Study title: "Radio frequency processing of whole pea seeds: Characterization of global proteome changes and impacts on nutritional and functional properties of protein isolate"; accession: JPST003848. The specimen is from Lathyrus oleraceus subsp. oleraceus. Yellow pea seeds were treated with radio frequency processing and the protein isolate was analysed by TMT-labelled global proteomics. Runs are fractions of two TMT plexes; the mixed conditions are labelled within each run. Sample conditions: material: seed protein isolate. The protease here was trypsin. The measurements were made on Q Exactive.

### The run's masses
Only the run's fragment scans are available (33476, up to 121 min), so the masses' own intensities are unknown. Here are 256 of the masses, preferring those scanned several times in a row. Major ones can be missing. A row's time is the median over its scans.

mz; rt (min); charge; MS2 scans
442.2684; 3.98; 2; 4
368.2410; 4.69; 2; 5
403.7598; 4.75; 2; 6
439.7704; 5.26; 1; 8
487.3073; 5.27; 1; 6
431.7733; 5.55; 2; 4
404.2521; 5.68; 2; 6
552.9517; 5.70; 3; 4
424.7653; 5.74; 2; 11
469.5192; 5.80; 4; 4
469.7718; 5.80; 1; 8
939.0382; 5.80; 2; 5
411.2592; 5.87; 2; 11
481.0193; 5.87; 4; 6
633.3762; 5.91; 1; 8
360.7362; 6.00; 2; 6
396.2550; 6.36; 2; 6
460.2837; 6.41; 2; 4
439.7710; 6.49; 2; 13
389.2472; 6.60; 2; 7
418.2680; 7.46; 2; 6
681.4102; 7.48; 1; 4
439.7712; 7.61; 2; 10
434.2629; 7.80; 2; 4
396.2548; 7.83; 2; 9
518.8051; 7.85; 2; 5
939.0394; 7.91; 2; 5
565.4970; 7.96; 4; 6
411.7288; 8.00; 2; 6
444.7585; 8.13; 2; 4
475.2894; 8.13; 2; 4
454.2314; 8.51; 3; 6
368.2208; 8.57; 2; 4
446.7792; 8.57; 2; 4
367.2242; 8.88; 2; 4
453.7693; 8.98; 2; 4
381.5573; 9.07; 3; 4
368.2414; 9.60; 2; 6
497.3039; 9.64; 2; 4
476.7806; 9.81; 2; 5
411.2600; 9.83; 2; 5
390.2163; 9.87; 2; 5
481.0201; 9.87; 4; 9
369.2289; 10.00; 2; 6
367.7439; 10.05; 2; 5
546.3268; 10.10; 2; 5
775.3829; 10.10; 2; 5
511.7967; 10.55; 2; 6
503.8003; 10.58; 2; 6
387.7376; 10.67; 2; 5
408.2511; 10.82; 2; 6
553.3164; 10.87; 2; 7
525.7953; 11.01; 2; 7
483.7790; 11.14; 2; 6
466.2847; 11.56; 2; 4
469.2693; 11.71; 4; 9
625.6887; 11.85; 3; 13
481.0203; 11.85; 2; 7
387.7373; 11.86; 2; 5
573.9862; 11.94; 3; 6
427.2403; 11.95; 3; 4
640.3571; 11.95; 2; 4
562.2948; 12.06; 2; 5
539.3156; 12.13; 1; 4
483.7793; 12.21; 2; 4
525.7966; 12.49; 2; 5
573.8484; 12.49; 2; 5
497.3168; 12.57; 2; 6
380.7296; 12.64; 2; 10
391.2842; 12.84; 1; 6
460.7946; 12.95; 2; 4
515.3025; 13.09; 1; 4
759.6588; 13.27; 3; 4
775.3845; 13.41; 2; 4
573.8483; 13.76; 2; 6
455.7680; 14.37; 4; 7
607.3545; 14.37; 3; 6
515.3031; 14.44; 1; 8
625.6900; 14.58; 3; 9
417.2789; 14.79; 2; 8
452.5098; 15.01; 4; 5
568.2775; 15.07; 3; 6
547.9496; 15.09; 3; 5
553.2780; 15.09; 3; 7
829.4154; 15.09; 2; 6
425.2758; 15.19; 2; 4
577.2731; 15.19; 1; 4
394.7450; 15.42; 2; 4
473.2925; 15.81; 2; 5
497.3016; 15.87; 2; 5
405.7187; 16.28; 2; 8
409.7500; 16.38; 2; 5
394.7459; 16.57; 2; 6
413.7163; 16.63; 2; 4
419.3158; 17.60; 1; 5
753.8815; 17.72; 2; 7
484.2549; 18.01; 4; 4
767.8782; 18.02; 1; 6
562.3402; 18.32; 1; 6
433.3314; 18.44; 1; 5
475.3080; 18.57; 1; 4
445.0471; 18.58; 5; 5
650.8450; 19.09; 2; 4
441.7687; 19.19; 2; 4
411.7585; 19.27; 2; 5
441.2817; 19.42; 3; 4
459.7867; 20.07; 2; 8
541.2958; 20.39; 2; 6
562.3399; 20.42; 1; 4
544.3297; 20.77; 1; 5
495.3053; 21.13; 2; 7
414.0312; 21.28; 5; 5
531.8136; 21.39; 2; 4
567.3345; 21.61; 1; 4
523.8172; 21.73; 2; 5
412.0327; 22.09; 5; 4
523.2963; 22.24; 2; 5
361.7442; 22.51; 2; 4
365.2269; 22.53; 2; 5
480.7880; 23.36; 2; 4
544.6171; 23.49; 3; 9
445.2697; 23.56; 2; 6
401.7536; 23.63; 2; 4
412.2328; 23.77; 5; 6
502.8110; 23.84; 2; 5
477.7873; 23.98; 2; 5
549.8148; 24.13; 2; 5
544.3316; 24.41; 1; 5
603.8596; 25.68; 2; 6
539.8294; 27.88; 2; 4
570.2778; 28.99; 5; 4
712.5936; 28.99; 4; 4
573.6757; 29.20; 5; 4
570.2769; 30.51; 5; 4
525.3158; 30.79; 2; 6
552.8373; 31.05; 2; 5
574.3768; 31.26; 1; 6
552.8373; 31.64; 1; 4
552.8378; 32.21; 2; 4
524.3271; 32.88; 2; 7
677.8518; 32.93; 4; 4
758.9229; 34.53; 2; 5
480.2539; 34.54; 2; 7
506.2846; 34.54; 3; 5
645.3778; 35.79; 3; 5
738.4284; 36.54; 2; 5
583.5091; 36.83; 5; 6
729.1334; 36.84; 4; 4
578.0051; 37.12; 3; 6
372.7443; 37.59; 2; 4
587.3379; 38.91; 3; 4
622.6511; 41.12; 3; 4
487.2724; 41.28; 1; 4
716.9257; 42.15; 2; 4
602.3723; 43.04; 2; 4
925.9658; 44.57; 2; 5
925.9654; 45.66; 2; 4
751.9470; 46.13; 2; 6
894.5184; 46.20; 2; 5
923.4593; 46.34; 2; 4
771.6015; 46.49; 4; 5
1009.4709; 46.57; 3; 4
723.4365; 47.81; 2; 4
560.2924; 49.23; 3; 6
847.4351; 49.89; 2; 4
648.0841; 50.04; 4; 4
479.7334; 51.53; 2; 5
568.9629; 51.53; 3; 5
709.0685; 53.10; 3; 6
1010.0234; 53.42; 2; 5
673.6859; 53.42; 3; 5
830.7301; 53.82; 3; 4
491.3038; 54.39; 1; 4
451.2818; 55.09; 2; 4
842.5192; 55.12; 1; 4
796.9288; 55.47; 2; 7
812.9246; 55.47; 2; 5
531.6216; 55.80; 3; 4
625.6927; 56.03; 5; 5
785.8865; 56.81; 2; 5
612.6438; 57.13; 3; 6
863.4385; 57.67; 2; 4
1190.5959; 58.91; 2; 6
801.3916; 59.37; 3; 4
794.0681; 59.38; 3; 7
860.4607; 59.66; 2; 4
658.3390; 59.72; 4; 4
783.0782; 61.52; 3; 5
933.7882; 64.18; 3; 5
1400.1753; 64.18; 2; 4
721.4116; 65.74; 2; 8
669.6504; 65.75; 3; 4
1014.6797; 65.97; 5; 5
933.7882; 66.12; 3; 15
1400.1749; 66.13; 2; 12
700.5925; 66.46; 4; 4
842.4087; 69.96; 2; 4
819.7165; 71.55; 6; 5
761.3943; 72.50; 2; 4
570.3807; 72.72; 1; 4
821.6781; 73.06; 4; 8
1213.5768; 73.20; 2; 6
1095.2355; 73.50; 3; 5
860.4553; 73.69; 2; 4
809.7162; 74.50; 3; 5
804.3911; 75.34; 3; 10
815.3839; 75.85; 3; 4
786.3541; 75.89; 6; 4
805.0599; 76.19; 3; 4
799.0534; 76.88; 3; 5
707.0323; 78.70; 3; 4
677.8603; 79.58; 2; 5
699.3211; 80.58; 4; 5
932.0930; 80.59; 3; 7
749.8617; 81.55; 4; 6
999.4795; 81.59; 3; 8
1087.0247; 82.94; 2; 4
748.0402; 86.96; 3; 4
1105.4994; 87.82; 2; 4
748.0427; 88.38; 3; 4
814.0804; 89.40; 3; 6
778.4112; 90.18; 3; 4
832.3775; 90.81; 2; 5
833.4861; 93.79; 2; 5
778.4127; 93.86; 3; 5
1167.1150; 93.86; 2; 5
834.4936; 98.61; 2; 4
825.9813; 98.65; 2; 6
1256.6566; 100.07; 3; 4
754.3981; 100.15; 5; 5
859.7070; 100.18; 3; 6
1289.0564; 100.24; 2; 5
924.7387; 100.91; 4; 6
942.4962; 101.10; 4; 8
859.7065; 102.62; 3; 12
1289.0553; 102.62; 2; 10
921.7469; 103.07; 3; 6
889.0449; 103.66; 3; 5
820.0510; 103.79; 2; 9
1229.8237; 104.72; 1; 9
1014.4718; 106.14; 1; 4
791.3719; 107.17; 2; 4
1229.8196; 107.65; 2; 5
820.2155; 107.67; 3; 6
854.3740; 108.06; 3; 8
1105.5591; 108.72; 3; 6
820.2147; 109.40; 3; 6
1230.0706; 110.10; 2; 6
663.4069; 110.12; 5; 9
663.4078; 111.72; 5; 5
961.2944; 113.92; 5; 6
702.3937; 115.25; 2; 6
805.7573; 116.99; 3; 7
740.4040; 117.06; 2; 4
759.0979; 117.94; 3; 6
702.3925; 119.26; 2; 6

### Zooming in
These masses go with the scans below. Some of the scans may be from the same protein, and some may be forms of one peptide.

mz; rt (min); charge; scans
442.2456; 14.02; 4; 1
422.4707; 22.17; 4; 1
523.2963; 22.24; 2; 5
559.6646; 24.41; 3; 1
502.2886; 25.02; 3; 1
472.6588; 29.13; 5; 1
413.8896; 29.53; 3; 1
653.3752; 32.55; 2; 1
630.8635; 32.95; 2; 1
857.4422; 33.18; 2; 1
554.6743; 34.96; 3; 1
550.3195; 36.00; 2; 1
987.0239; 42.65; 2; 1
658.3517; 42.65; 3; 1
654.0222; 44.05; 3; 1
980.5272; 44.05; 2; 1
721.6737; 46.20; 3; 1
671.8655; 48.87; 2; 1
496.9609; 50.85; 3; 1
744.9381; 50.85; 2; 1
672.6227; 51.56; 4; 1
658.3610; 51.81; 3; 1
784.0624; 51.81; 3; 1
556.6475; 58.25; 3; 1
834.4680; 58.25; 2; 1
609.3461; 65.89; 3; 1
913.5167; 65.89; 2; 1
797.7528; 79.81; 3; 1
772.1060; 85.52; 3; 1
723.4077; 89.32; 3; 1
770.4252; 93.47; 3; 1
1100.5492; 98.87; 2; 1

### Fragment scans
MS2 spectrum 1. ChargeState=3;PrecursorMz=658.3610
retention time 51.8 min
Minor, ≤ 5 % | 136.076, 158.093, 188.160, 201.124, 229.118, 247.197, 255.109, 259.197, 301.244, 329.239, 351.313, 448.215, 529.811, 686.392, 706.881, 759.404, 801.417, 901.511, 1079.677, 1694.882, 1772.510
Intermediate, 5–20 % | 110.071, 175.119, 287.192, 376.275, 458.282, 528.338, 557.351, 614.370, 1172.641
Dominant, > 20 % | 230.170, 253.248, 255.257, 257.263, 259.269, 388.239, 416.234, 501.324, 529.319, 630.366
Assignment: [TMT6plex]-VEVEDDRVLQISGER
ID confidence: 90%
Protein: 18.1 kDa class I heat shock protein (HSP18.1, P19243)
Fragment annotation:
- y1-NH3+, 158.093
- y1+, 175.119
- cleaved tag, 230.170
- a1+, 301.244
- b1+, 329.239
- y4+, 448.215
- b2+, 458.282
- b3+, 557.351
- b4+, 686.392
- b10++, 706.881
- b5+, 801.417
- y8+, 901.511
- y10+, 1172.641

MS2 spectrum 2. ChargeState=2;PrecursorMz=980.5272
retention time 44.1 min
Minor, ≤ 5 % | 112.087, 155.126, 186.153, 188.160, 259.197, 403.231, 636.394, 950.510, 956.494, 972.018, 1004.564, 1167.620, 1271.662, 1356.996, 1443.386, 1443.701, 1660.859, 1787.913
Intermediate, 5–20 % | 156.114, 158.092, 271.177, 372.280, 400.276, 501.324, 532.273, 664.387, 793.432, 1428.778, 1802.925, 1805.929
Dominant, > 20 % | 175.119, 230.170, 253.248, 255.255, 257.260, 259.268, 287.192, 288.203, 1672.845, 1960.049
Assignment: [TMT6plex]-GITYEYK[TMT6plex]DEDLR
ID confidence: 99%
Protein: a variant or close relative of Glutathione S-transferase (KIW84_010133, A0A9D4YMK6)
Fragment annotation:
- imm. R-NH3, 112.087
- y1-NH3+, 158.092
- y1+, 175.119
- cleaved tag, 230.170
- a1+, 259.197
- y2-NH3+, 271.177
- b1+, 287.192
- y2+, 288.203
- a2+, 372.280
- b2+, 400.276
- y3+, 403.231
- b3+, 501.324
- y4+, 532.273
- a4+, 636.394
- b4+, 664.387
- b5+, 793.432
- b6+, 956.494
- prec-NH3++, 972.018
- y6+, 1004.564
- y7+, 1167.620
- b8+, 1428.778
- b10+, 1672.845
- prec+, 1960.049

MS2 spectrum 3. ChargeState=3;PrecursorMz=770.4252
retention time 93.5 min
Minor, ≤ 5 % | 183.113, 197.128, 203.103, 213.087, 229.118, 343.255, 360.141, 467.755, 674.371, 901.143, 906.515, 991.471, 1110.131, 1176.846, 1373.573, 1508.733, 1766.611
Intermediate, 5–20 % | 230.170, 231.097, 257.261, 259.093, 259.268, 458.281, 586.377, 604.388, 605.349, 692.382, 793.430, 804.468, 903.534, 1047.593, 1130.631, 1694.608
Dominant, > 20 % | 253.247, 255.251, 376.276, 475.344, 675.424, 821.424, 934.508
Assignment: [TMT6plex]-LDFSEILTEEVEAEVK[TMT6plex]
ID confidence: 99%
Protein: Nucleolar protein 5-1 (KIW84_025342, A0A9D5B8V1)
Fragment annotation:
- internal TE-CO, 203.103
- internal TE-H2O, 213.087
- internal EV, 229.118
- cleaved tag, 230.170
- internal TE, 231.097
- internal EE, 259.093
- b1+, 343.255
- internal TEE, 360.141
- y1+, 376.276
- b2+, 458.281
- y2+, 475.344
- y3-H2O+, 586.377
- y3+, 604.388
- b3+, 605.349
- b4-H2O+, 674.371
- y4+, 675.424
- b4+, 692.382
- a5+, 793.430
- y5+, 804.468
- b5+, 821.424
- y6+, 903.534
- a6+, 906.515
- b6+, 934.508
- b7+, 1047.593
- b8-H2O+, 1130.631

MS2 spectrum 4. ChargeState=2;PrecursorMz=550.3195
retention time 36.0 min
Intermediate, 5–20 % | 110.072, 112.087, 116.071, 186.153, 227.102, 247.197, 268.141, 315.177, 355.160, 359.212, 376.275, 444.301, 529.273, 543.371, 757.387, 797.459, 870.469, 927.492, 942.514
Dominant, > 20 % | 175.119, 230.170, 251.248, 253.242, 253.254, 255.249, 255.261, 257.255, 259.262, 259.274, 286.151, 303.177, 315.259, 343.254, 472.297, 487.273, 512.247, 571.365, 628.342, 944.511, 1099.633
Assignment: [TMT6plex]-IEVPEQR
ID confidence: 99%
Protein: Eukaryotic translation initiation factor 3 subunit M (KIW84_011694, A0A9D5BFP1)
Fragment annotation:
- imm. R-NH3, 112.087
- y1+, 175.119
- cleaved tag, 230.170
- y2-NH3+, 286.151
- y2+, 303.177
- a1+, 315.259
- b1+, 343.254
- internal PEQ, 355.160
- a2+, 444.301
- b2+, 472.297
- y4-NH3+, 512.247
- y4+, 529.273
- a3+, 543.371
- b3+, 571.365
- y5+, 628.342
- y6+, 757.387
- b5+, 797.459
- prec+, 1099.633

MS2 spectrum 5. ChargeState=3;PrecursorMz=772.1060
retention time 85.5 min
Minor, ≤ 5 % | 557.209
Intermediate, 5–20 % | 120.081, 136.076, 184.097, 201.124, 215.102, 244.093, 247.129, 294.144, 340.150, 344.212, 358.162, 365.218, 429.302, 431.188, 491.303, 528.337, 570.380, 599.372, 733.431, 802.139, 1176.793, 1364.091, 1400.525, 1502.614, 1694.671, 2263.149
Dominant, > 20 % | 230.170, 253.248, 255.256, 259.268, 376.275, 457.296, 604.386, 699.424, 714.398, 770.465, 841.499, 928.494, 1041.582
Assignment: [TMT6plex]-INAADVDIIANELELDK[TMT6plex]
ID confidence: 98%
Protein: Nascent polypeptide-associated complex subunit alpha-like UBA domain-containing protein (KIW84_014436, A0A9D5GZB1)
Fragment annotation:
- internal DV, 215.102
- cleaved tag, 230.170
- internal NE, 244.093
- internal ELD-H2O, 340.150
- internal ELD, 358.162
- y1+, 376.275
- a2+, 429.302
- b2+, 457.296
- y2+, 491.303
- b3+, 528.337
- b4+, 599.372
- y3+, 604.386
- b5+, 714.398
- y4+, 733.431
- b7+, 928.494
- b8+, 1041.582

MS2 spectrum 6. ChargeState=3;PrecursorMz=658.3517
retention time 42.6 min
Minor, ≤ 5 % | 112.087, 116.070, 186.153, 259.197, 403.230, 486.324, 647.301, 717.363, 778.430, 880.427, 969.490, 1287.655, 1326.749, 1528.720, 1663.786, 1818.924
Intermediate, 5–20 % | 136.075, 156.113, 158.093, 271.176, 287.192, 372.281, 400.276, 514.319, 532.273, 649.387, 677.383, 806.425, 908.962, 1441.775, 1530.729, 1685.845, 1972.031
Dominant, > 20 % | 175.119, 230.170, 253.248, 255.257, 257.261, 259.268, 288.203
Assignment: [TMT6plex]-GINYEYK[TMT6plex]DEDLR
ID confidence: 99%
Protein: Glutathione S-transferase (KIW84_010133, A0A9D4YMK6)
Fragment annotation:
- imm. R-NH3, 112.087
- imm. Y, 136.075
- y1-NH3+, 158.093
- y1+, 175.119
- cleaved tag, 230.170
- a1+, 259.197
- y2-NH3+, 271.176
- b1+, 287.192
- y2+, 288.203
- a2+, 372.281
- b2+, 400.276
- y3+, 403.230
- a3+, 486.324
- b3+, 514.319
- y4+, 532.273
- y5+, 647.301
- a4+, 649.387
- b4+, 677.383
- internal K[TMT6plex]DED, 717.363
- a5+, 778.430
- b5+, 806.425
- b6+, 969.490
- b7+, 1326.749
- b8+, 1441.775
- b10+, 1685.845

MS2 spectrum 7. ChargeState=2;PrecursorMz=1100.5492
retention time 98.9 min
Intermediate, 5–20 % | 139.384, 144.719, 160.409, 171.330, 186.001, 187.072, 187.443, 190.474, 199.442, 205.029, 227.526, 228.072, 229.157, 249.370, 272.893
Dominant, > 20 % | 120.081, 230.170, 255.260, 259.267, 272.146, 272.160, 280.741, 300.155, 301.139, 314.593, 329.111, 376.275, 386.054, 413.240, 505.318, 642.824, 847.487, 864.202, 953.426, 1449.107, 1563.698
Assignment: no confident match

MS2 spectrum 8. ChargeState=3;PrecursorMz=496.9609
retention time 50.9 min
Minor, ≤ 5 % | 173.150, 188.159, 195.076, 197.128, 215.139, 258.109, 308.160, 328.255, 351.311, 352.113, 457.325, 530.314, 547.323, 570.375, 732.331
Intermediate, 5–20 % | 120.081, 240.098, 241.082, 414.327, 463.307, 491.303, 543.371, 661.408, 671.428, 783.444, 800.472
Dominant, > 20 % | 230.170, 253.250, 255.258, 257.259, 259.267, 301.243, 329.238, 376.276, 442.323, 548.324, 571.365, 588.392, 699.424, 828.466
Assignment: [TMT6plex]-VLEQELGDK[TMT6plex]
ID confidence: 99%
Protein: Glutathione S-transferase (KIW84_010133, A0A9D4YMK6)
Fragment annotation:
- cleaved tag, 230.170
- internal EQ-H2O, 240.098
- internal EQ, 258.109
- a1+, 301.243
- b1+, 329.238
- y1+, 376.276
- a2+, 414.327
- b2+, 442.323
- y2+, 491.303
- y3-H2O+, 530.314
- a3+, 543.371
- y3+, 548.324
- b3+, 571.365
- y4+, 661.408
- a4+, 671.428
- b4+, 699.424
- a5+, 800.472
- b5+, 828.466

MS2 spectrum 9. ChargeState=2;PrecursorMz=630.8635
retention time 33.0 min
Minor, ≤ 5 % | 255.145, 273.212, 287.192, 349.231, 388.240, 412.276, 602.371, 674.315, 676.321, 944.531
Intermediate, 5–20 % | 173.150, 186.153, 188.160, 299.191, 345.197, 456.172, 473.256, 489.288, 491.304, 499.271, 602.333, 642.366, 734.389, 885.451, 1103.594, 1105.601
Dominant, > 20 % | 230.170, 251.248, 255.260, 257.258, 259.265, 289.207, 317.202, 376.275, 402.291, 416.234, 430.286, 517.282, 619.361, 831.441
Assignment: [TMT6plex]-SIPDQDK[TMT6plex]
ID confidence: 95%
Protein: Glutathione S-transferase (KIW84_010133, A0A9D4YMK6)
Fragment annotation:
- cleaved tag, 230.170
- a1+, 289.207
- b1+, 317.202
- y1+, 376.275
- a2+, 402.291
- b2-H2O+, 412.276
- b2+, 430.286
- internal PDQD, 456.172
- y2+, 491.304
- y3-NH3+, 602.333
- y3+, 619.361
- b4+, 642.366
- y4+, 734.389
- y5+, 831.441
- b6+, 885.451
- y6+, 944.531

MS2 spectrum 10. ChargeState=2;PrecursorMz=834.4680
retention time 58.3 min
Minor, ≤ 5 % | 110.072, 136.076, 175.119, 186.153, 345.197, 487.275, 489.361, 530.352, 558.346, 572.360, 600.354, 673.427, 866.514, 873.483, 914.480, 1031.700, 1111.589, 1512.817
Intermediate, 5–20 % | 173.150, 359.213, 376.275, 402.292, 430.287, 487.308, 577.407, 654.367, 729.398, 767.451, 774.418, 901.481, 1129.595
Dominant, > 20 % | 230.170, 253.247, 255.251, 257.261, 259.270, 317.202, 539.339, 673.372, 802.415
Assignment: [TMT6plex]-SLGADEVLDYK[TMT6plex]
ID confidence: 75%
Could also be: [TMT6plex]-SLGADEVIDYK[TMT6plex] - 20%
Mass alone cannot separate the I and L versions.
Protein: Enoyl reductase (ER) domain-containing protein (KIW84_074707, A0A9D5A093)
Fragment annotation for the leading candidate:
- imm. Y, 136.076
- cleaved tag, 230.170
- b1+, 317.202
- y1+, 376.275
- a2+, 402.292
- b2+, 430.287
- b3+, 487.308
- a4+, 530.352
- y2+, 539.339
- b4+, 558.346
- y3+, 654.367
- b5+, 673.372
- y4+, 767.451
- a6+, 774.418
- b6+, 802.415
- y5+, 866.514
- b7+, 901.481
- b9-H2O+, 1111.589
- b9+, 1129.595

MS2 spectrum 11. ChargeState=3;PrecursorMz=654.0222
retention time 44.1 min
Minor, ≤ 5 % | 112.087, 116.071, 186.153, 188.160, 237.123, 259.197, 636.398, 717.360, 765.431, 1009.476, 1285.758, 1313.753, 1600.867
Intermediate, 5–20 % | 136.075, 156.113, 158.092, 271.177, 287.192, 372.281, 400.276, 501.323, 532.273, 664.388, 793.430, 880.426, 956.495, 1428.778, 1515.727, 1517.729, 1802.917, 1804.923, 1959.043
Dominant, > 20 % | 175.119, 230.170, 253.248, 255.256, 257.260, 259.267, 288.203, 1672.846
Same neutral mass as scan 2, in a different charge state and at about the same time. Shared peaks include scan 2's b4+, b5+, b6+, b8+, b10+, y1+, y2+ and y4+.
Assignment: [TMT6plex]-GITYEYK[TMT6plex]DEDLR
ID confidence: 99%
Protein: a variant or close relative of Glutathione S-transferase (KIW84_010133, A0A9D4YMK6)
Fragment annotation:
- imm. R-NH3, 112.087
- imm. Y, 136.075
- y1-NH3+, 158.092
- y1+, 175.119
- cleaved tag, 230.170
- a1+, 259.197
- y2-NH3+, 271.177
- b1+, 287.192
- y2+, 288.203
- a2+, 372.281
- b2+, 400.276
- b3+, 501.323
- y4+, 532.273
- b4+, 664.388
- internal K[TMT6plex]DED, 717.360
- a5+, 765.431
- b5+, 793.430
- b6+, 956.495
- a7+, 1285.758
- b7+, 1313.753
- b8+, 1428.778
- b10+, 1672.846

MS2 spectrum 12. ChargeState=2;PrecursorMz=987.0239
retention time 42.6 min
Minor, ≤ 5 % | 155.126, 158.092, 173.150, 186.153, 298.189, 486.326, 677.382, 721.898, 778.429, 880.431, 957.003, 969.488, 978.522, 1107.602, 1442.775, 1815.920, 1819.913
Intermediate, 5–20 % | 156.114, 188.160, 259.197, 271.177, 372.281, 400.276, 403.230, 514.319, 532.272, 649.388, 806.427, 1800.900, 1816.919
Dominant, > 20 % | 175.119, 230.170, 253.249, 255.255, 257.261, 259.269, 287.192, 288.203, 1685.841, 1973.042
Same neutral mass as scan 6, in a different charge state and at about the same time. Recurring here: scan 6's b4+, b5+, b6+, b10+, y1+, y2+, y3+ and y4+.
Assignment: [TMT6plex]-GINYEYK[TMT6plex]DEDLR
ID confidence: 99%
Protein: Glutathione S-transferase (KIW84_010133, A0A9D4YMK6)
Fragment annotation:
- y1-NH3+, 158.092
- y1+, 175.119
- cleaved tag, 230.170
- a1+, 259.197
- y2-NH3+, 271.177
- b1+, 287.192
- y2+, 288.203
- a2+, 372.281
- b2+, 400.276
- y3+, 403.230
- a3+, 486.326
- b3+, 514.319
- y4+, 532.272
- a4+, 649.388
- b4+, 677.382
- a5+, 778.429
- b5+, 806.427
- b6+, 969.488
- b10+, 1685.841
- prec+, 1973.042

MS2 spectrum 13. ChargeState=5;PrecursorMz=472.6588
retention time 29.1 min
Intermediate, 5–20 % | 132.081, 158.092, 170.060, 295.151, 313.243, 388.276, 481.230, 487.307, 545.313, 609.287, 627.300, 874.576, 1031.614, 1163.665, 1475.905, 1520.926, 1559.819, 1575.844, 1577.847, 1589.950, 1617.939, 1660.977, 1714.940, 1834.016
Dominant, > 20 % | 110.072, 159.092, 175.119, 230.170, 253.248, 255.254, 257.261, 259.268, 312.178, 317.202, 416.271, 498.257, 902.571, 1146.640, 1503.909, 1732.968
Assignment: [TMT6plex]-SVEK[TMT6plex]EDK[TMT6plex]NDEWHR
ID confidence: 99%
Protein: 18.1 kDa class I heat shock protein (HSP18.1, P19243)
Fragment annotation:
- imm. H, 110.072
- y1-NH3+, 158.092
- imm. W, 159.092
- y1+, 175.119
- cleaved tag, 230.170
- y2-NH3+, 295.151
- y2+, 312.178
- b1+, 317.202
- a2+, 388.276
- b2+, 416.271
- y3-NH3+, 481.230
- internal EK[TMT6plex], 487.307
- y3+, 498.257
- b3+, 545.313
- y4-H2O+, 609.287
- y4+, 627.300
- a4+, 874.576
- b4+, 902.571
- b5+, 1031.614
- b6+, 1146.640
- a7+, 1475.905
- b7+, 1503.909
- a8+, 1589.950
- b8+, 1617.939
- b9+, 1732.968

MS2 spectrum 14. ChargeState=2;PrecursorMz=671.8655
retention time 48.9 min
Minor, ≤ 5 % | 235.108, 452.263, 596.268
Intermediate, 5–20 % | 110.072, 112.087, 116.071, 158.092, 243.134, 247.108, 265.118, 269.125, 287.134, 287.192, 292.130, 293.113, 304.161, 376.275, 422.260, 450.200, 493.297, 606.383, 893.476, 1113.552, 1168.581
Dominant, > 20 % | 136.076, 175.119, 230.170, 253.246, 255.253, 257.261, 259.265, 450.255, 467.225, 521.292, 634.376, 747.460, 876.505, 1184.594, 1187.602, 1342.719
Assignment: [TMT6plex]-GYALIEYER
ID confidence: 99%
Protein: RNA-binding protein 8A (KIW84_025460, A0A9D4YJ97)
Fragment annotation:
- imm. R-NH3, 112.087
- imm. Y, 136.076
- y1-NH3+, 158.092
- y1+, 175.119
- cleaved tag, 230.170
- internal YA, 235.108
- internal IE, 243.134
- internal EY-CO, 265.118
- y2-NH3+, 287.134
- b1+, 287.192
- internal EY, 293.113
- y2+, 304.161
- a2+, 422.260
- y3-NH3+, 450.200
- b2+, 450.255
- y3+, 467.225
- a3+, 493.297
- b3+, 521.292
- y4+, 596.268
- a4+, 606.383
- b4+, 634.376
- b5+, 747.460
- b6+, 876.505
- y7+, 893.476
- prec+, 1342.719

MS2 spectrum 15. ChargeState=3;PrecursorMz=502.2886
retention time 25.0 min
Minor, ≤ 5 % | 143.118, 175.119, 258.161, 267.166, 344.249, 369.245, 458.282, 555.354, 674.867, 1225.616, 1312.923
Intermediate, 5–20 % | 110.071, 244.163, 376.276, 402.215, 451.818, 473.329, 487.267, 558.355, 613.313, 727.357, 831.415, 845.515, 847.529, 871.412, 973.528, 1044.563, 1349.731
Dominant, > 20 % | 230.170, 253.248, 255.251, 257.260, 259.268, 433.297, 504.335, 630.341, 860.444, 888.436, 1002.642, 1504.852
Assignment: [TMT6plex]-REDGGSGLAGK[TMT6plex]
ID confidence: 99%
Protein: asparagine--tRNA ligase (KIW84_070547, A0A9D4VGH7)
Fragment annotation:
- cleaved tag, 230.170
- b2++, 258.161
- y1+, 376.276
- y2+, 433.297
- y3+, 504.335
- b3-NH3+, 613.313
- b3+, 630.341
- b5-NH3+, 727.357
- b6+, 831.415
- a7+, 860.444
- b7-NH3+, 871.412
- b7+, 888.436
- prec+, 1504.852

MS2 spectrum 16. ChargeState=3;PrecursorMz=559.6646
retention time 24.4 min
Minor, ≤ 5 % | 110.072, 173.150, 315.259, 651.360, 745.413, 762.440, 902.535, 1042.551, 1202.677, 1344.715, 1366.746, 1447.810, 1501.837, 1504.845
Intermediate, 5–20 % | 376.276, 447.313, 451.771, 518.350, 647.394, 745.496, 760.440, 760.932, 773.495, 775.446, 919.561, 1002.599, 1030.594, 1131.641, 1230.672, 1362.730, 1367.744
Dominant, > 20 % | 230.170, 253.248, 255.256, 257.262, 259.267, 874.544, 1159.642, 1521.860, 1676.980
Assignment: [TMT6plex]-K[TMT6plex]GEEQEAAK[TMT6plex]
ID confidence: 99%
Protein: a variant or close relative of Glutathione S-transferase (KIW84_010133, A0A9D4YMK6)
Fragment annotation:
- cleaved tag, 230.170
- y1+, 376.276
- y2+, 447.313
- b4++, 451.771
- y3+, 518.350
- y4+, 647.394
- b8++, 651.360
- a3+, 745.496
- b3+, 773.495
- y5+, 775.446
- a4+, 874.544
- b4+, 902.535
- a5+, 1002.599
- b5+, 1030.594
- a6+, 1131.641
- b6+, 1159.642
- a7+, 1202.677
- b7+, 1230.672
- prec+, 1676.980

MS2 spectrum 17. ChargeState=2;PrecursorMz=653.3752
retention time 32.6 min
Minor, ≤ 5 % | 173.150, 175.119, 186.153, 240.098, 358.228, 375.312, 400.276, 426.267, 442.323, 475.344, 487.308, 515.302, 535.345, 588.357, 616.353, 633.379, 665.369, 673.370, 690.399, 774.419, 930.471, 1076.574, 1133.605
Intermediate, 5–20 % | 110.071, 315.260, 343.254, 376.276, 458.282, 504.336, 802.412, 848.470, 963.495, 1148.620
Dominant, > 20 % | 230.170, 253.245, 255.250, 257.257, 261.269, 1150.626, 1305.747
Assignment: [TMT6plex]-LDGTGEQK[TMT6plex]
ID confidence: 99%
Protein: Enoyl reductase (ER) domain-containing protein (KIW84_074707, A0A9D5A093)
Fragment annotation:
- cleaved tag, 230.170
- a1+, 315.260
- b1+, 343.254
- y1+, 376.276
- b2+, 458.282
- a3+, 487.308
- y2+, 504.336
- b3+, 515.302
- a4+, 588.357
- b4+, 616.353
- y3+, 633.379
- b5+, 673.370
- y4+, 690.399
- y5-NH3+, 774.419
- b6+, 802.412
- y6+, 848.470
- b7+, 930.471
- y7+, 963.495
- prec+, 1305.747

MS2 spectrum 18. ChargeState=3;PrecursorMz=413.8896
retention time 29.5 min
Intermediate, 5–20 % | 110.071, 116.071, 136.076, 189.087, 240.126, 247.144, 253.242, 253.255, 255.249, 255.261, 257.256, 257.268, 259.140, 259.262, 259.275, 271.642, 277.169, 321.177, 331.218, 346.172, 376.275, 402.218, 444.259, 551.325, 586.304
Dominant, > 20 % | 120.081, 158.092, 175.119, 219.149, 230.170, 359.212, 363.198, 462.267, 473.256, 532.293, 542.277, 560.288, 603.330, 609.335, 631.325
Assignment: [TMT6plex]-ENSAFVSTR
ID confidence: 99%
Protein: a variant or close relative of 18.1 kDa class I heat shock protein (HSP18.1, P19243)
Fragment annotation:
- imm. F, 120.081
- y1-NH3+, 158.092
- y1+, 175.119
- internal ST, 189.087
- internal FV-CO, 219.149
- cleaved tag, 230.170
- internal FV, 247.144
- y2-NH3+, 259.140
- a1+, 331.218
- y3-NH3+, 346.172
- b1+, 359.212
- y3+, 363.198
- y4-H2O+, 444.259
- y4+, 462.267
- b2+, 473.256
- a3+, 532.293
- b3-H2O+, 542.277
- b3+, 560.288
- a4+, 603.330
- y5+, 609.335
- b4+, 631.325

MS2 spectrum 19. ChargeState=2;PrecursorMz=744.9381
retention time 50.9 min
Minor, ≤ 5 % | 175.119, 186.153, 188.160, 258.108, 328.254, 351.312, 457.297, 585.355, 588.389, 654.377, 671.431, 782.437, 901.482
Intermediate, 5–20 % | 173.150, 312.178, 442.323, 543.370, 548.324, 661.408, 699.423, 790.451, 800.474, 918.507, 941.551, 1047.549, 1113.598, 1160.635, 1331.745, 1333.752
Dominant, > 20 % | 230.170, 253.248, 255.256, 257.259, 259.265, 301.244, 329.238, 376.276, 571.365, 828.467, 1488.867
The same neutral mass as scan 8, in a different charge state and at about the same time. Recurring here: that scan's b1+, b2+, b3+, b4+, b5+, y1+, y3+ and y4+.
Assignment: [TMT6plex]-VLEQELGDK[TMT6plex]
ID confidence: 99%
Protein: Glutathione S-transferase (KIW84_010133, A0A9D4YMK6)
Fragment annotation:
- cleaved tag, 230.170
- a1+, 301.244
- b1+, 329.238
- y1+, 376.276
- b2+, 442.323
- a3+, 543.370
- y3+, 548.324
- b3+, 571.365
- y4+, 661.408
- a4+, 671.431
- b4+, 699.423
- y5+, 790.451
- a5+, 800.474
- b5+, 828.467
- y6-NH3+, 901.482
- y6+, 918.507
- b6+, 941.551
- y7+, 1047.549
- b8+, 1113.598
- y8+, 1160.635
- prec+, 1488.867

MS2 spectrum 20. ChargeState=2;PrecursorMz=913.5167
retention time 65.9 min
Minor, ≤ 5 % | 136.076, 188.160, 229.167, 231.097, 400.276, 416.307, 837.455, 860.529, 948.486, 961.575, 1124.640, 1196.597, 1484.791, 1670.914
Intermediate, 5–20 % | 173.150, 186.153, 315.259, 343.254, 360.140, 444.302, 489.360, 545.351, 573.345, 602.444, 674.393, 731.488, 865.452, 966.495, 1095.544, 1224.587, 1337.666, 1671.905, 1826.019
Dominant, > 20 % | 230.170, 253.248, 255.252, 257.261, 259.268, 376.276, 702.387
Assignment: [TMT6plex]-LTEEYTEELLK[TMT6plex]
ID confidence: 99%
Protein: CBM20 domain-containing protein (KIW84_066600, A0A9D4WIK2)
Fragment annotation:
- imm. Y, 136.076
- cleaved tag, 230.170
- a1+, 315.259
- b1+, 343.254
- internal TEE, 360.140
- y1+, 376.276
- a2+, 416.307
- b2+, 444.302
- y2+, 489.360
- a3+, 545.351
- b3+, 573.345
- y3+, 602.444
- a4+, 674.393
- b4+, 702.387
- y4+, 731.488
- a5+, 837.455
- y5+, 860.529
- b5+, 865.452
- b6-H2O+, 948.486
- y6+, 961.575
- b6+, 966.495
- b7+, 1095.544
- y7+, 1124.640
- b8+, 1224.587
- b9+, 1337.666
- prec+, 1826.019

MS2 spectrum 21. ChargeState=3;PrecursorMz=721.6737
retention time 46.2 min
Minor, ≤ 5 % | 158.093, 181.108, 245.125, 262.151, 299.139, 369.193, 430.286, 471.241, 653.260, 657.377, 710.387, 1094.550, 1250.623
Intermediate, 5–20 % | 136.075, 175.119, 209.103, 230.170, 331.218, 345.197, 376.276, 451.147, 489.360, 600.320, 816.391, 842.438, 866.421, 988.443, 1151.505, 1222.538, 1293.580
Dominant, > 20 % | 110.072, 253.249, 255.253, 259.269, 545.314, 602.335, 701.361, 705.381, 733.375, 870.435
Assignment: [TMT6plex]-TVDGMHAAYGDDYYISR
ID confidence: 99%
Protein: soluble epoxide hydrolase (KIW84_030581, A0A9D4XQU0)
Fragment annotation:
- imm. H, 110.072
- imm. Y, 136.075
- y1-NH3+, 158.093
- y1+, 175.119
- internal HA-CO, 181.108
- internal HA, 209.103
- cleaved tag, 230.170
- y2-NH3+, 245.125
- y2+, 262.151
- b1+, 331.218
- b2+, 430.286
- internal YGDD, 451.147
- b7++, 471.241
- b3+, 545.314
- b4+, 602.335
- y5+, 701.361
- a5+, 705.381
- b5+, 733.375
- y6+, 816.391
- a6+, 842.438
- b6+, 870.435
- y8+, 988.443
- y9+, 1151.505
- y10+, 1222.538
- y11+, 1293.580

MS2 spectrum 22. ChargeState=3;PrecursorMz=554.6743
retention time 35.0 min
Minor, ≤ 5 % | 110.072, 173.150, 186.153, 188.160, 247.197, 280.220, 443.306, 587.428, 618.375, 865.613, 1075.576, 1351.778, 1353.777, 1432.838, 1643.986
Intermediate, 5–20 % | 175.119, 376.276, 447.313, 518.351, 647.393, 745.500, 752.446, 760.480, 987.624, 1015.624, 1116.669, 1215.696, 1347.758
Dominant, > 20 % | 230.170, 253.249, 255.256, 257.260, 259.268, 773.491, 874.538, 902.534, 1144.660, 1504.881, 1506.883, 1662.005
Assignment: [TMT6plex]-K[TMT6plex]GEELEAAK[TMT6plex]
ID confidence: 99%
Protein: Glutathione S-transferase (KIW84_010133, A0A9D4YMK6)
Fragment annotation:
- cleaved tag, 230.170
- y1+, 376.276
- y2+, 447.313
- y3+, 518.351
- b1+, 587.428
- y4+, 647.393
- a3+, 745.500
- y5+, 760.480
- b3+, 773.491
- a4+, 874.538
- b4+, 902.534
- a5+, 987.624
- b5+, 1015.624
- y8+, 1075.576
- a6+, 1116.669
- b6+, 1144.660
- b7+, 1215.696
- prec+, 1662.005

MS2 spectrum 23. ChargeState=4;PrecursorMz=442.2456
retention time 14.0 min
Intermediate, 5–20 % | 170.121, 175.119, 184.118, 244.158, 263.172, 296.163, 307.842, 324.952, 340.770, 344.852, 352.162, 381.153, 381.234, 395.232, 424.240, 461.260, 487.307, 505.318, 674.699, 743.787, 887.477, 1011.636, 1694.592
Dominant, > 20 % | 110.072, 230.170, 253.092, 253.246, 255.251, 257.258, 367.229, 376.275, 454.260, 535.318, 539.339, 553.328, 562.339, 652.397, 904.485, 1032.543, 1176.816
Assignment: [TMT6plex]-HSVVHDQATGEK[TMT6plex]
ID confidence: 99%
Protein: 2-oxoglutarate dehydrogenase, mitochondrial (KIW84_035600, A0A9D4Y1Z3)
Fragment annotation:
- imm. H, 110.072
- b1++, 184.118
- cleaved tag, 230.170
- y2-H2O++, 244.158
- internal HD, 253.092
- b7+++, 344.852
- internal VHD, 352.162
- b1+, 367.229
- y1+, 376.275
- internal HDQ, 381.153
- b5++, 395.232
- b2+, 454.260
- y2-H2O+, 487.307
- y2+, 505.318
- b3-H2O+, 535.318
- b3+, 553.328
- y3+, 562.339
- b4+, 652.397
- b6+, 904.485
- b7+, 1032.543

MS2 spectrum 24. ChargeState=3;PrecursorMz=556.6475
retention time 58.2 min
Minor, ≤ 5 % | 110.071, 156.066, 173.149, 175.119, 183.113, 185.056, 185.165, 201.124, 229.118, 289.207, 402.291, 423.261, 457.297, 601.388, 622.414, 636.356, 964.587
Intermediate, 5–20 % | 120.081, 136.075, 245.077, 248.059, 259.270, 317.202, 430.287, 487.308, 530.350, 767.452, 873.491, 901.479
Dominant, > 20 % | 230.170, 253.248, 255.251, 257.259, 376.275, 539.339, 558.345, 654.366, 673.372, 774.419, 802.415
Assignment: [TMT6plex]-SLGADEVLDYK[TMT6plex]
ID confidence: 75%
Could also be: [TMT6plex]-SLGADEVIDYK[TMT6plex] - 20%
Mass alone cannot separate the I and L versions.
Protein: Enoyl reductase (ER) domain-containing protein (KIW84_074707, A0A9D5A093)
Fragment annotation for the leading candidate:
- imm. Y, 136.075
- internal EV-CO, 201.124
- internal EV, 229.118
- cleaved tag, 230.170
- internal DE, 245.077
- a1+, 289.207
- b1+, 317.202
- y1+, 376.275
- a2+, 402.291
- b2+, 430.287
- b3+, 487.308
- a4+, 530.350
- y2+, 539.339
- b4+, 558.345
- y3-H2O+, 636.356
- y3+, 654.366
- b5+, 673.372
- y4+, 767.452
- a6+, 774.419
- b6+, 802.415
- a7+, 873.491
- b7+, 901.479

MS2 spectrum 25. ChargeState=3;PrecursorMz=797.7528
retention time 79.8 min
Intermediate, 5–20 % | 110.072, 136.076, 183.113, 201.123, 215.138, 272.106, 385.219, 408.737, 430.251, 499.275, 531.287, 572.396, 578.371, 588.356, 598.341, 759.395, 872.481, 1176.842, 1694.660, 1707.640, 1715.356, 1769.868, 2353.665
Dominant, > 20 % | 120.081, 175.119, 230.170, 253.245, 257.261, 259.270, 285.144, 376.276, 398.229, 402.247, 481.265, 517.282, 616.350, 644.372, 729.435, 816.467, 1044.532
Assignment: [TMT6plex]-EASVISMGTEIGDLDLENIR
ID confidence: 90%
Protein: a variant or close relative of Nucleolar protein 5-1 (KIW84_025342, A0A9D5B8V1)
Fragment annotation:
- y1+, 175.119
- internal IS-H2O, 183.113
- internal IS, 201.123
- cleaved tag, 230.170
- y3-NH3+, 385.219
- y3+, 402.247
- b2+, 430.251
- b3-H2O+, 499.275
- b3+, 517.282
- y4+, 531.287
- a4+, 588.356
- b4-H2O+, 598.341
- b4+, 616.350
- y5+, 644.372
- b5+, 729.435
- y6+, 759.395
- b6+, 816.467
- y7+, 872.481
- y9+, 1044.532

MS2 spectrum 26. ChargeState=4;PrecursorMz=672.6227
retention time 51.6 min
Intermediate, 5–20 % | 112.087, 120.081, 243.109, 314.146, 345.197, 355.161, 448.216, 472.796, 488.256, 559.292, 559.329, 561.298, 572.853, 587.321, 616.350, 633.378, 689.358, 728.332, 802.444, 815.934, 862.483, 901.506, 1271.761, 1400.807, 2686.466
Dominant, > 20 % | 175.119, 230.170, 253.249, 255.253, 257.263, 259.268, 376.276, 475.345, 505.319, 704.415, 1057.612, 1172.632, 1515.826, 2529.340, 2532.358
Compared with scan 1, the neutral mass is about 714.40 Da heavier. Recurring here: that scan's y1+, y4+, y8+ and y10+. Shifted by that mass: that scan's b3+ to 1271.761 (b7+ here), b4+ to 1400.807 (b8+ here), b5+ to 1515.826 (b9+ here).
Assignment: [TMT6plex]-EEVK[TMT6plex]VEVEDDRVLQISGER
ID confidence: 99%
Protein: 18.1 kDa class I heat shock protein (HSP18.1, P19243)
Fragment annotation:
- imm. R-NH3, 112.087
- y1+, 175.119
- cleaved tag, 230.170
- y4+, 448.216
- b4++, 472.796
- b2+, 488.256
- a3+, 559.329
- y5+, 561.298
- b3+, 587.321
- y6+, 689.358
- y7+, 802.444
- b10++, 815.934
- y8+, 901.506
- y9+, 1057.612
- y10+, 1172.632
- b7+, 1271.761
- b8+, 1400.807
- b9+, 1515.826

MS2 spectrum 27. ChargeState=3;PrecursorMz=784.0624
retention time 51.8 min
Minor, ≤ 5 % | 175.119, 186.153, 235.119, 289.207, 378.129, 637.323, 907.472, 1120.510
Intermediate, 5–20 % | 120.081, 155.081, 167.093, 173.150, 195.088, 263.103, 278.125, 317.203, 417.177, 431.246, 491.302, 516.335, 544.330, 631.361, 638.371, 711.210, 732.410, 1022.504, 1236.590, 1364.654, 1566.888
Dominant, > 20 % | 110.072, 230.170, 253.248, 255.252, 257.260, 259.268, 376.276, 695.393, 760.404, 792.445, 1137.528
Assignment: [TMT6plex]-SNLSEFDDVQGHPGFDK[TMT6plex]
ID confidence: 99%
Protein: 2-oxoglutarate dehydrogenase, mitochondrial (KIW84_035600, A0A9D4Y1Z3)
Fragment annotation:
- imm. H, 110.072
- imm. F, 120.081
- internal PG, 155.081
- internal GH-CO, 167.093
- internal GH, 195.088
- cleaved tag, 230.170
- internal HP, 235.119
- internal FD, 263.103
- a1+, 289.207
- b1+, 317.203
- y1+, 376.276
- internal FDD, 378.129
- internal PGFD, 417.177
- b2+, 431.246
- y2+, 491.302
- a3+, 516.335
- b3+, 544.330
- b4+, 631.361
- y3+, 638.371
- y4+, 695.393
- a5+, 732.410
- b5+, 760.404
- y5+, 792.445
- b6+, 907.472
- b7+, 1022.504
- b8-NH3+, 1120.510
- b8+, 1137.528
- b9+, 1236.590
- b10+, 1364.654

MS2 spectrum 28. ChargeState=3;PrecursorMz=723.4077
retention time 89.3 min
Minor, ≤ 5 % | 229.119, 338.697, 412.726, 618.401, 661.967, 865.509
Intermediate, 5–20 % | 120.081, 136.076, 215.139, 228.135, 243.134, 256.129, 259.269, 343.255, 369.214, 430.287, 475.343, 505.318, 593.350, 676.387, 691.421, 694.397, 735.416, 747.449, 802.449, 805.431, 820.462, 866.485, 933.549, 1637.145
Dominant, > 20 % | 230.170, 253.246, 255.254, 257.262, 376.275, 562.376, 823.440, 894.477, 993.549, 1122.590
Assignment: [TMT6plex]-LSYTEAVEILEESVK[TMT6plex]
ID confidence: 99%
Protein: asparagine--tRNA ligase (KIW84_070547, A0A9D4VGH7)
Fragment annotation:
- imm. Y, 136.076
- internal EI-CO, 215.139
- internal VE, 229.119
- cleaved tag, 230.170
- internal EI, 243.134
- b1+, 343.255
- y1+, 376.275
- b2+, 430.287
- y2+, 475.343
- y3+, 562.376
- b3+, 593.350
- b4-H2O+, 676.387
- y4+, 691.421
- b4+, 694.397
- y5-H2O+, 802.449
- b5-H2O+, 805.431
- y5+, 820.462
- b5+, 823.440
- a6+, 866.485
- b6+, 894.477
- y6+, 933.549
- b7+, 993.549
- b8+, 1122.590

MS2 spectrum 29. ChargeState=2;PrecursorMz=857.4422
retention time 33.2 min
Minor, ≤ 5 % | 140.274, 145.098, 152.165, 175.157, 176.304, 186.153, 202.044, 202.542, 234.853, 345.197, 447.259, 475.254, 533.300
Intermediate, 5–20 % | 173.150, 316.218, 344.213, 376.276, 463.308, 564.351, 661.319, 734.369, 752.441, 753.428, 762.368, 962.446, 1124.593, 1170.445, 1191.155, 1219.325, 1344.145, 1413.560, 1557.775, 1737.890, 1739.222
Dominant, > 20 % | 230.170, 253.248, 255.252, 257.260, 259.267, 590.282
Assignment: [TMT6plex]-NMDATAESTTSK[TMT6plex]
ID confidence: 99%
Protein: CBM20 domain-containing protein (KIW84_066600, A0A9D4WIK2)
Fragment annotation:
- cleaved tag, 230.170
- a1+, 316.218
- b1+, 344.213
- y1+, 376.276
- a2+, 447.259
- y2+, 463.308
- b2+, 475.254
- y3+, 564.351
- b3+, 590.282
- b4+, 661.319
- a5+, 734.369
- y5+, 752.441
- b5+, 762.368
- b7+, 962.446
- y9+, 1124.593

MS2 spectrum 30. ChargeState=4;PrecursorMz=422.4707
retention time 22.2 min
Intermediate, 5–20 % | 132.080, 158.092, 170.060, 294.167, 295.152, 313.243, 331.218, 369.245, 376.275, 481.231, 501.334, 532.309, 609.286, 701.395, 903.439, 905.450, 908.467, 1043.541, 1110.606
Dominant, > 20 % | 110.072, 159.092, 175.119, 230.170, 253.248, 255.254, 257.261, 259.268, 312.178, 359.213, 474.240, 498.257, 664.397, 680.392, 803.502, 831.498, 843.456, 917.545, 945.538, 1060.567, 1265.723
Against scan 13, the neutral mass is about 672.40 Da lighter. Shared peaks include scan 13's y1+, y2+ and y3+. Moved by the same mass: scan 13's b5+ to 359.213 (b1+ here), b6+ to 474.240 (b2+ here), b7+ to 831.498 (b3+ here), b8+ to 945.538 (b4+ here), b9+ to 1060.567 (b5+ here).
Assignment: [TMT6plex]-EDK[TMT6plex]NDEWHR
ID confidence: 99%
Protein: 18.1 kDa class I heat shock protein (HSP18.1, P19243)
Fragment annotation:
- imm. H, 110.072
- y1-NH3+, 158.092
- imm. W, 159.092
- y1+, 175.119
- cleaved tag, 230.170
- y2-H2O+, 294.167
- y2-NH3+, 295.152
- y2+, 312.178
- a1+, 331.218
- b1+, 359.213
- b2+, 474.240
- y3-NH3+, 481.231
- y3+, 498.257
- y4-H2O+, 609.286
- a3+, 803.502
- b3+, 831.498
- a4+, 917.545
- b4+, 945.538
- b5-NH3+, 1043.541
- b5+, 1060.567

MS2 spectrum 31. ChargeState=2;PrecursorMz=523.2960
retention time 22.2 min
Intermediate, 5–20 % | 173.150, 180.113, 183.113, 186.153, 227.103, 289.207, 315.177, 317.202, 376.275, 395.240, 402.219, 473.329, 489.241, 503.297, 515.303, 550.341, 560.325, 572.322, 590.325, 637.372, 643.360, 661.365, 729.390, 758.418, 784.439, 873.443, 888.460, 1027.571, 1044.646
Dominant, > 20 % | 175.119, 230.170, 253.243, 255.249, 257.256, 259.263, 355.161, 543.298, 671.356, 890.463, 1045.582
Assignment: [TMT6plex]-SPEQLSR
ID confidence: 95%
Protein: 2-oxoglutarate dehydrogenase, mitochondrial (KIW84_035600, A0A9D4Y1Z3)
Fragment annotation:
- y1+, 175.119
- cleaved tag, 230.170
- a1+, 289.207
- b1+, 317.202
- y4+, 503.297
- a3+, 515.303
- b3+, 543.298
- a4+, 643.360
- b4+, 671.356
- y6+, 729.390
- b5+, 784.439
- prec+, 1045.582

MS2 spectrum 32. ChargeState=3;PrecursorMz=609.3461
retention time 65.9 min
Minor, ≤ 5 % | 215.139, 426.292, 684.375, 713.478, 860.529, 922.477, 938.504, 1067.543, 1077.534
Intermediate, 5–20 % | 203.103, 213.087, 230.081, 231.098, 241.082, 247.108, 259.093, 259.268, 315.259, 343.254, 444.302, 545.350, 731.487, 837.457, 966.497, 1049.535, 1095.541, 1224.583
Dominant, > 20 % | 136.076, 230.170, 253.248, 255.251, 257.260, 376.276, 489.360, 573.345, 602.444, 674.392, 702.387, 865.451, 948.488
The same neutral mass as scan 20, in a different charge state and at about the same time. Recurring here: scan 20's b6+, b7+, b8+, y1+, y2+, y3+, y4+ and y5+.
Assignment: [TMT6plex]-LTEEYTEELLK[TMT6plex]
ID confidence: 99%
Protein: CBM20 domain-containing protein (KIW84_066600, A0A9D4WIK2)
Fragment annotation:
- imm. Y, 136.076
- internal TE-CO, 203.103
- internal TE-H2O, 213.087
- cleaved tag, 230.170
- internal TE, 231.098
- internal EE-H2O, 241.082
- internal EE, 259.093
- a1+, 315.259
- b1+, 343.254
- y1+, 376.276
- b2-H2O+, 426.292
- b2+, 444.302
- y2+, 489.360
- a3+, 545.350
- b3+, 573.345
- y3+, 602.444
- a4+, 674.392
- b4-H2O+, 684.375
- b4+, 702.387
- y4-H2O+, 713.478
- y4+, 731.487
- a5+, 837.457
- y5+, 860.529
- b5+, 865.451
- a6+, 938.504
- b6-H2O+, 948.488
- b6+, 966.497
- a7+, 1067.543
- b7-H2O+, 1077.534
- b7+, 1095.541
- b8+, 1224.583

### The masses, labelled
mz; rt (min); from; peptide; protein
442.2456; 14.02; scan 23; [TMT6plex]-HSVVHDQATGEK[TMT6plex]; 2-oxoglutarate dehydrogenase, mitochondrial (A0A9D4Y1Z3)
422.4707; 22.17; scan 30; [TMT6plex]-EDK[TMT6plex]NDEWHR; HSP18.1
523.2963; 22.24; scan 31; [TMT6plex]-SPEQLSR; 2-oxoglutarate dehydrogenase, mitochondrial (A0A9D4Y1Z3)
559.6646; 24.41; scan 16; [TMT6plex]-K[TMT6plex]GEEQEAAK[TMT6plex]; a variant or close relative of Glutathione S-transferase (A0A9D4YMK6)
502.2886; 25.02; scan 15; [TMT6plex]-REDGGSGLAGK[TMT6plex]; asparagine--tRNA ligase (A0A9D4VGH7)
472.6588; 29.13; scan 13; [TMT6plex]-SVEK[TMT6plex]EDK[TMT6plex]NDEWHR; HSP18.1
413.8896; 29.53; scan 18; [TMT6plex]-ENSAFVSTR; a variant or close relative of HSP18.1
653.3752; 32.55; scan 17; [TMT6plex]-LDGTGEQK[TMT6plex]; Enoyl reductase (ER) domain-containing protein (A0A9D5A093)
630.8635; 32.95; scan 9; [TMT6plex]-SIPDQDK[TMT6plex]; Glutathione S-transferase (A0A9D4YMK6)
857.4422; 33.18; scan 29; [TMT6plex]-NMDATAESTTSK[TMT6plex]; CBM20 domain-containing protein (A0A9D4WIK2)
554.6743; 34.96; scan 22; [TMT6plex]-K[TMT6plex]GEELEAAK[TMT6plex]; Glutathione S-transferase (A0A9D4YMK6)
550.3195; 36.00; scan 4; [TMT6plex]-IEVPEQR; Eukaryotic translation initiation factor 3 subunit M (A0A9D5BFP1)
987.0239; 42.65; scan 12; [TMT6plex]-GINYEYK[TMT6plex]DEDLR; Glutathione S-transferase (A0A9D4YMK6)
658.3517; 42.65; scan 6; [TMT6plex]-GINYEYK[TMT6plex]DEDLR; Glutathione S-transferase (A0A9D4YMK6)
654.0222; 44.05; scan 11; [TMT6plex]-GITYEYK[TMT6plex]DEDLR; a variant or close relative of Glutathione S-transferase (A0A9D4YMK6)
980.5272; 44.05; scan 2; [TMT6plex]-GITYEYK[TMT6plex]DEDLR; a variant or close relative of Glutathione S-transferase (A0A9D4YMK6)
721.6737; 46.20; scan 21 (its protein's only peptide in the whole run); [TMT6plex]-TVDGMHAAYGDDYYISR; soluble epoxide hydrolase (A0A9D4XQU0) (rests on one peptide)
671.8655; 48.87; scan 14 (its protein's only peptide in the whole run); [TMT6plex]-GYALIEYER; RNA-binding protein 8A (A0A9D4YJ97) (rests on one peptide)
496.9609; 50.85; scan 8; [TMT6plex]-VLEQELGDK[TMT6plex]; Glutathione S-transferase (A0A9D4YMK6)
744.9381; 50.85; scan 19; [TMT6plex]-VLEQELGDK[TMT6plex]; Glutathione S-transferase (A0A9D4YMK6)
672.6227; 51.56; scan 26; [TMT6plex]-EEVK[TMT6plex]VEVEDDRVLQISGER; HSP18.1
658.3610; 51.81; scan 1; [TMT6plex]-VEVEDDRVLQISGER; HSP18.1
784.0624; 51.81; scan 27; [TMT6plex]-SNLSEFDDVQGHPGFDK[TMT6plex]; 2-oxoglutarate dehydrogenase, mitochondrial (A0A9D4Y1Z3)
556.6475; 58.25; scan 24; [TMT6plex]-SLGADEVLDYK[TMT6plex] (I or L uncertain); Enoyl reductase (ER) domain-containing protein (A0A9D5A093)
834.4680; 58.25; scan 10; [TMT6plex]-SLGADEVLDYK[TMT6plex] (I or L uncertain); Enoyl reductase (ER) domain-containing protein (A0A9D5A093)
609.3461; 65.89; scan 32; [TMT6plex]-LTEEYTEELLK[TMT6plex]; CBM20 domain-containing protein (A0A9D4WIK2)
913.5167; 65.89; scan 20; [TMT6plex]-LTEEYTEELLK[TMT6plex]; CBM20 domain-containing protein (A0A9D4WIK2)
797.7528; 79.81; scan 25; [TMT6plex]-EASVISMGTEIGDLDLENIR; a variant or close relative of Nucleolar protein 5-1 (A0A9D5B8V1)
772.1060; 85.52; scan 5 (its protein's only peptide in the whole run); [TMT6plex]-INAADVDIIANELELDK[TMT6plex]; Nascent polypeptide-associated complex subunit alpha-like UBA domain-containing protein (A0A9D5GZB1) (rests on one peptide)
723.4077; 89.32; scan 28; [TMT6plex]-LSYTEAVEILEESVK[TMT6plex]; asparagine--tRNA ligase (A0A9D4VGH7)
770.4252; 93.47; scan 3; [TMT6plex]-LDFSEILTEEVEAEVK[TMT6plex]; Nucleolar protein 5-1 (A0A9D5B8V1)
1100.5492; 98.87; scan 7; not assigned; -

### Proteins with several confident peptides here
- Scans 1, 13, 18, 26 and 30: 5 peptides of 18.1 kDa class I heat shock protein (HSP18.1, P19243) or of its close relatives.
- Scans 2, 6, 8, 9, 11, 12, 16, 19 and 22: 6 peptides of Glutathione S-transferase (KIW84_010133, A0A9D4YMK6) or of its close relatives.
- Scans 3 and 25: 2 peptides of Nucleolar protein 5-1 (KIW84_025342, A0A9D5B8V1) or of its close relatives.
- Scans 10, 17 and 24: 2 peptides of Enoyl reductase (ER) domain-containing protein (KIW84_074707, A0A9D5A093). These scans cover residues 151-158 and 198-208 of its 330 residues.
- Scans 15 and 28: 2 peptides of asparagine--tRNA ligase (KIW84_070547, A0A9D4VGH7). These scans cover residues 40-50 and 411-425 of its 569 residues.
- Scans 20, 29 and 32: 2 peptides of CBM20 domain-containing protein (KIW84_066600, A0A9D4WIK2). These scans cover residues 459-470 and 623-633 of its 1172 residues.
- Scans 23, 27 and 31: 3 peptides of 2-oxoglutarate dehydrogenase, mitochondrial (KIW84_035600, A0A9D4Y1Z3). These scans cover residues 584-590, 674-685 and 856-872 of its 1023 residues.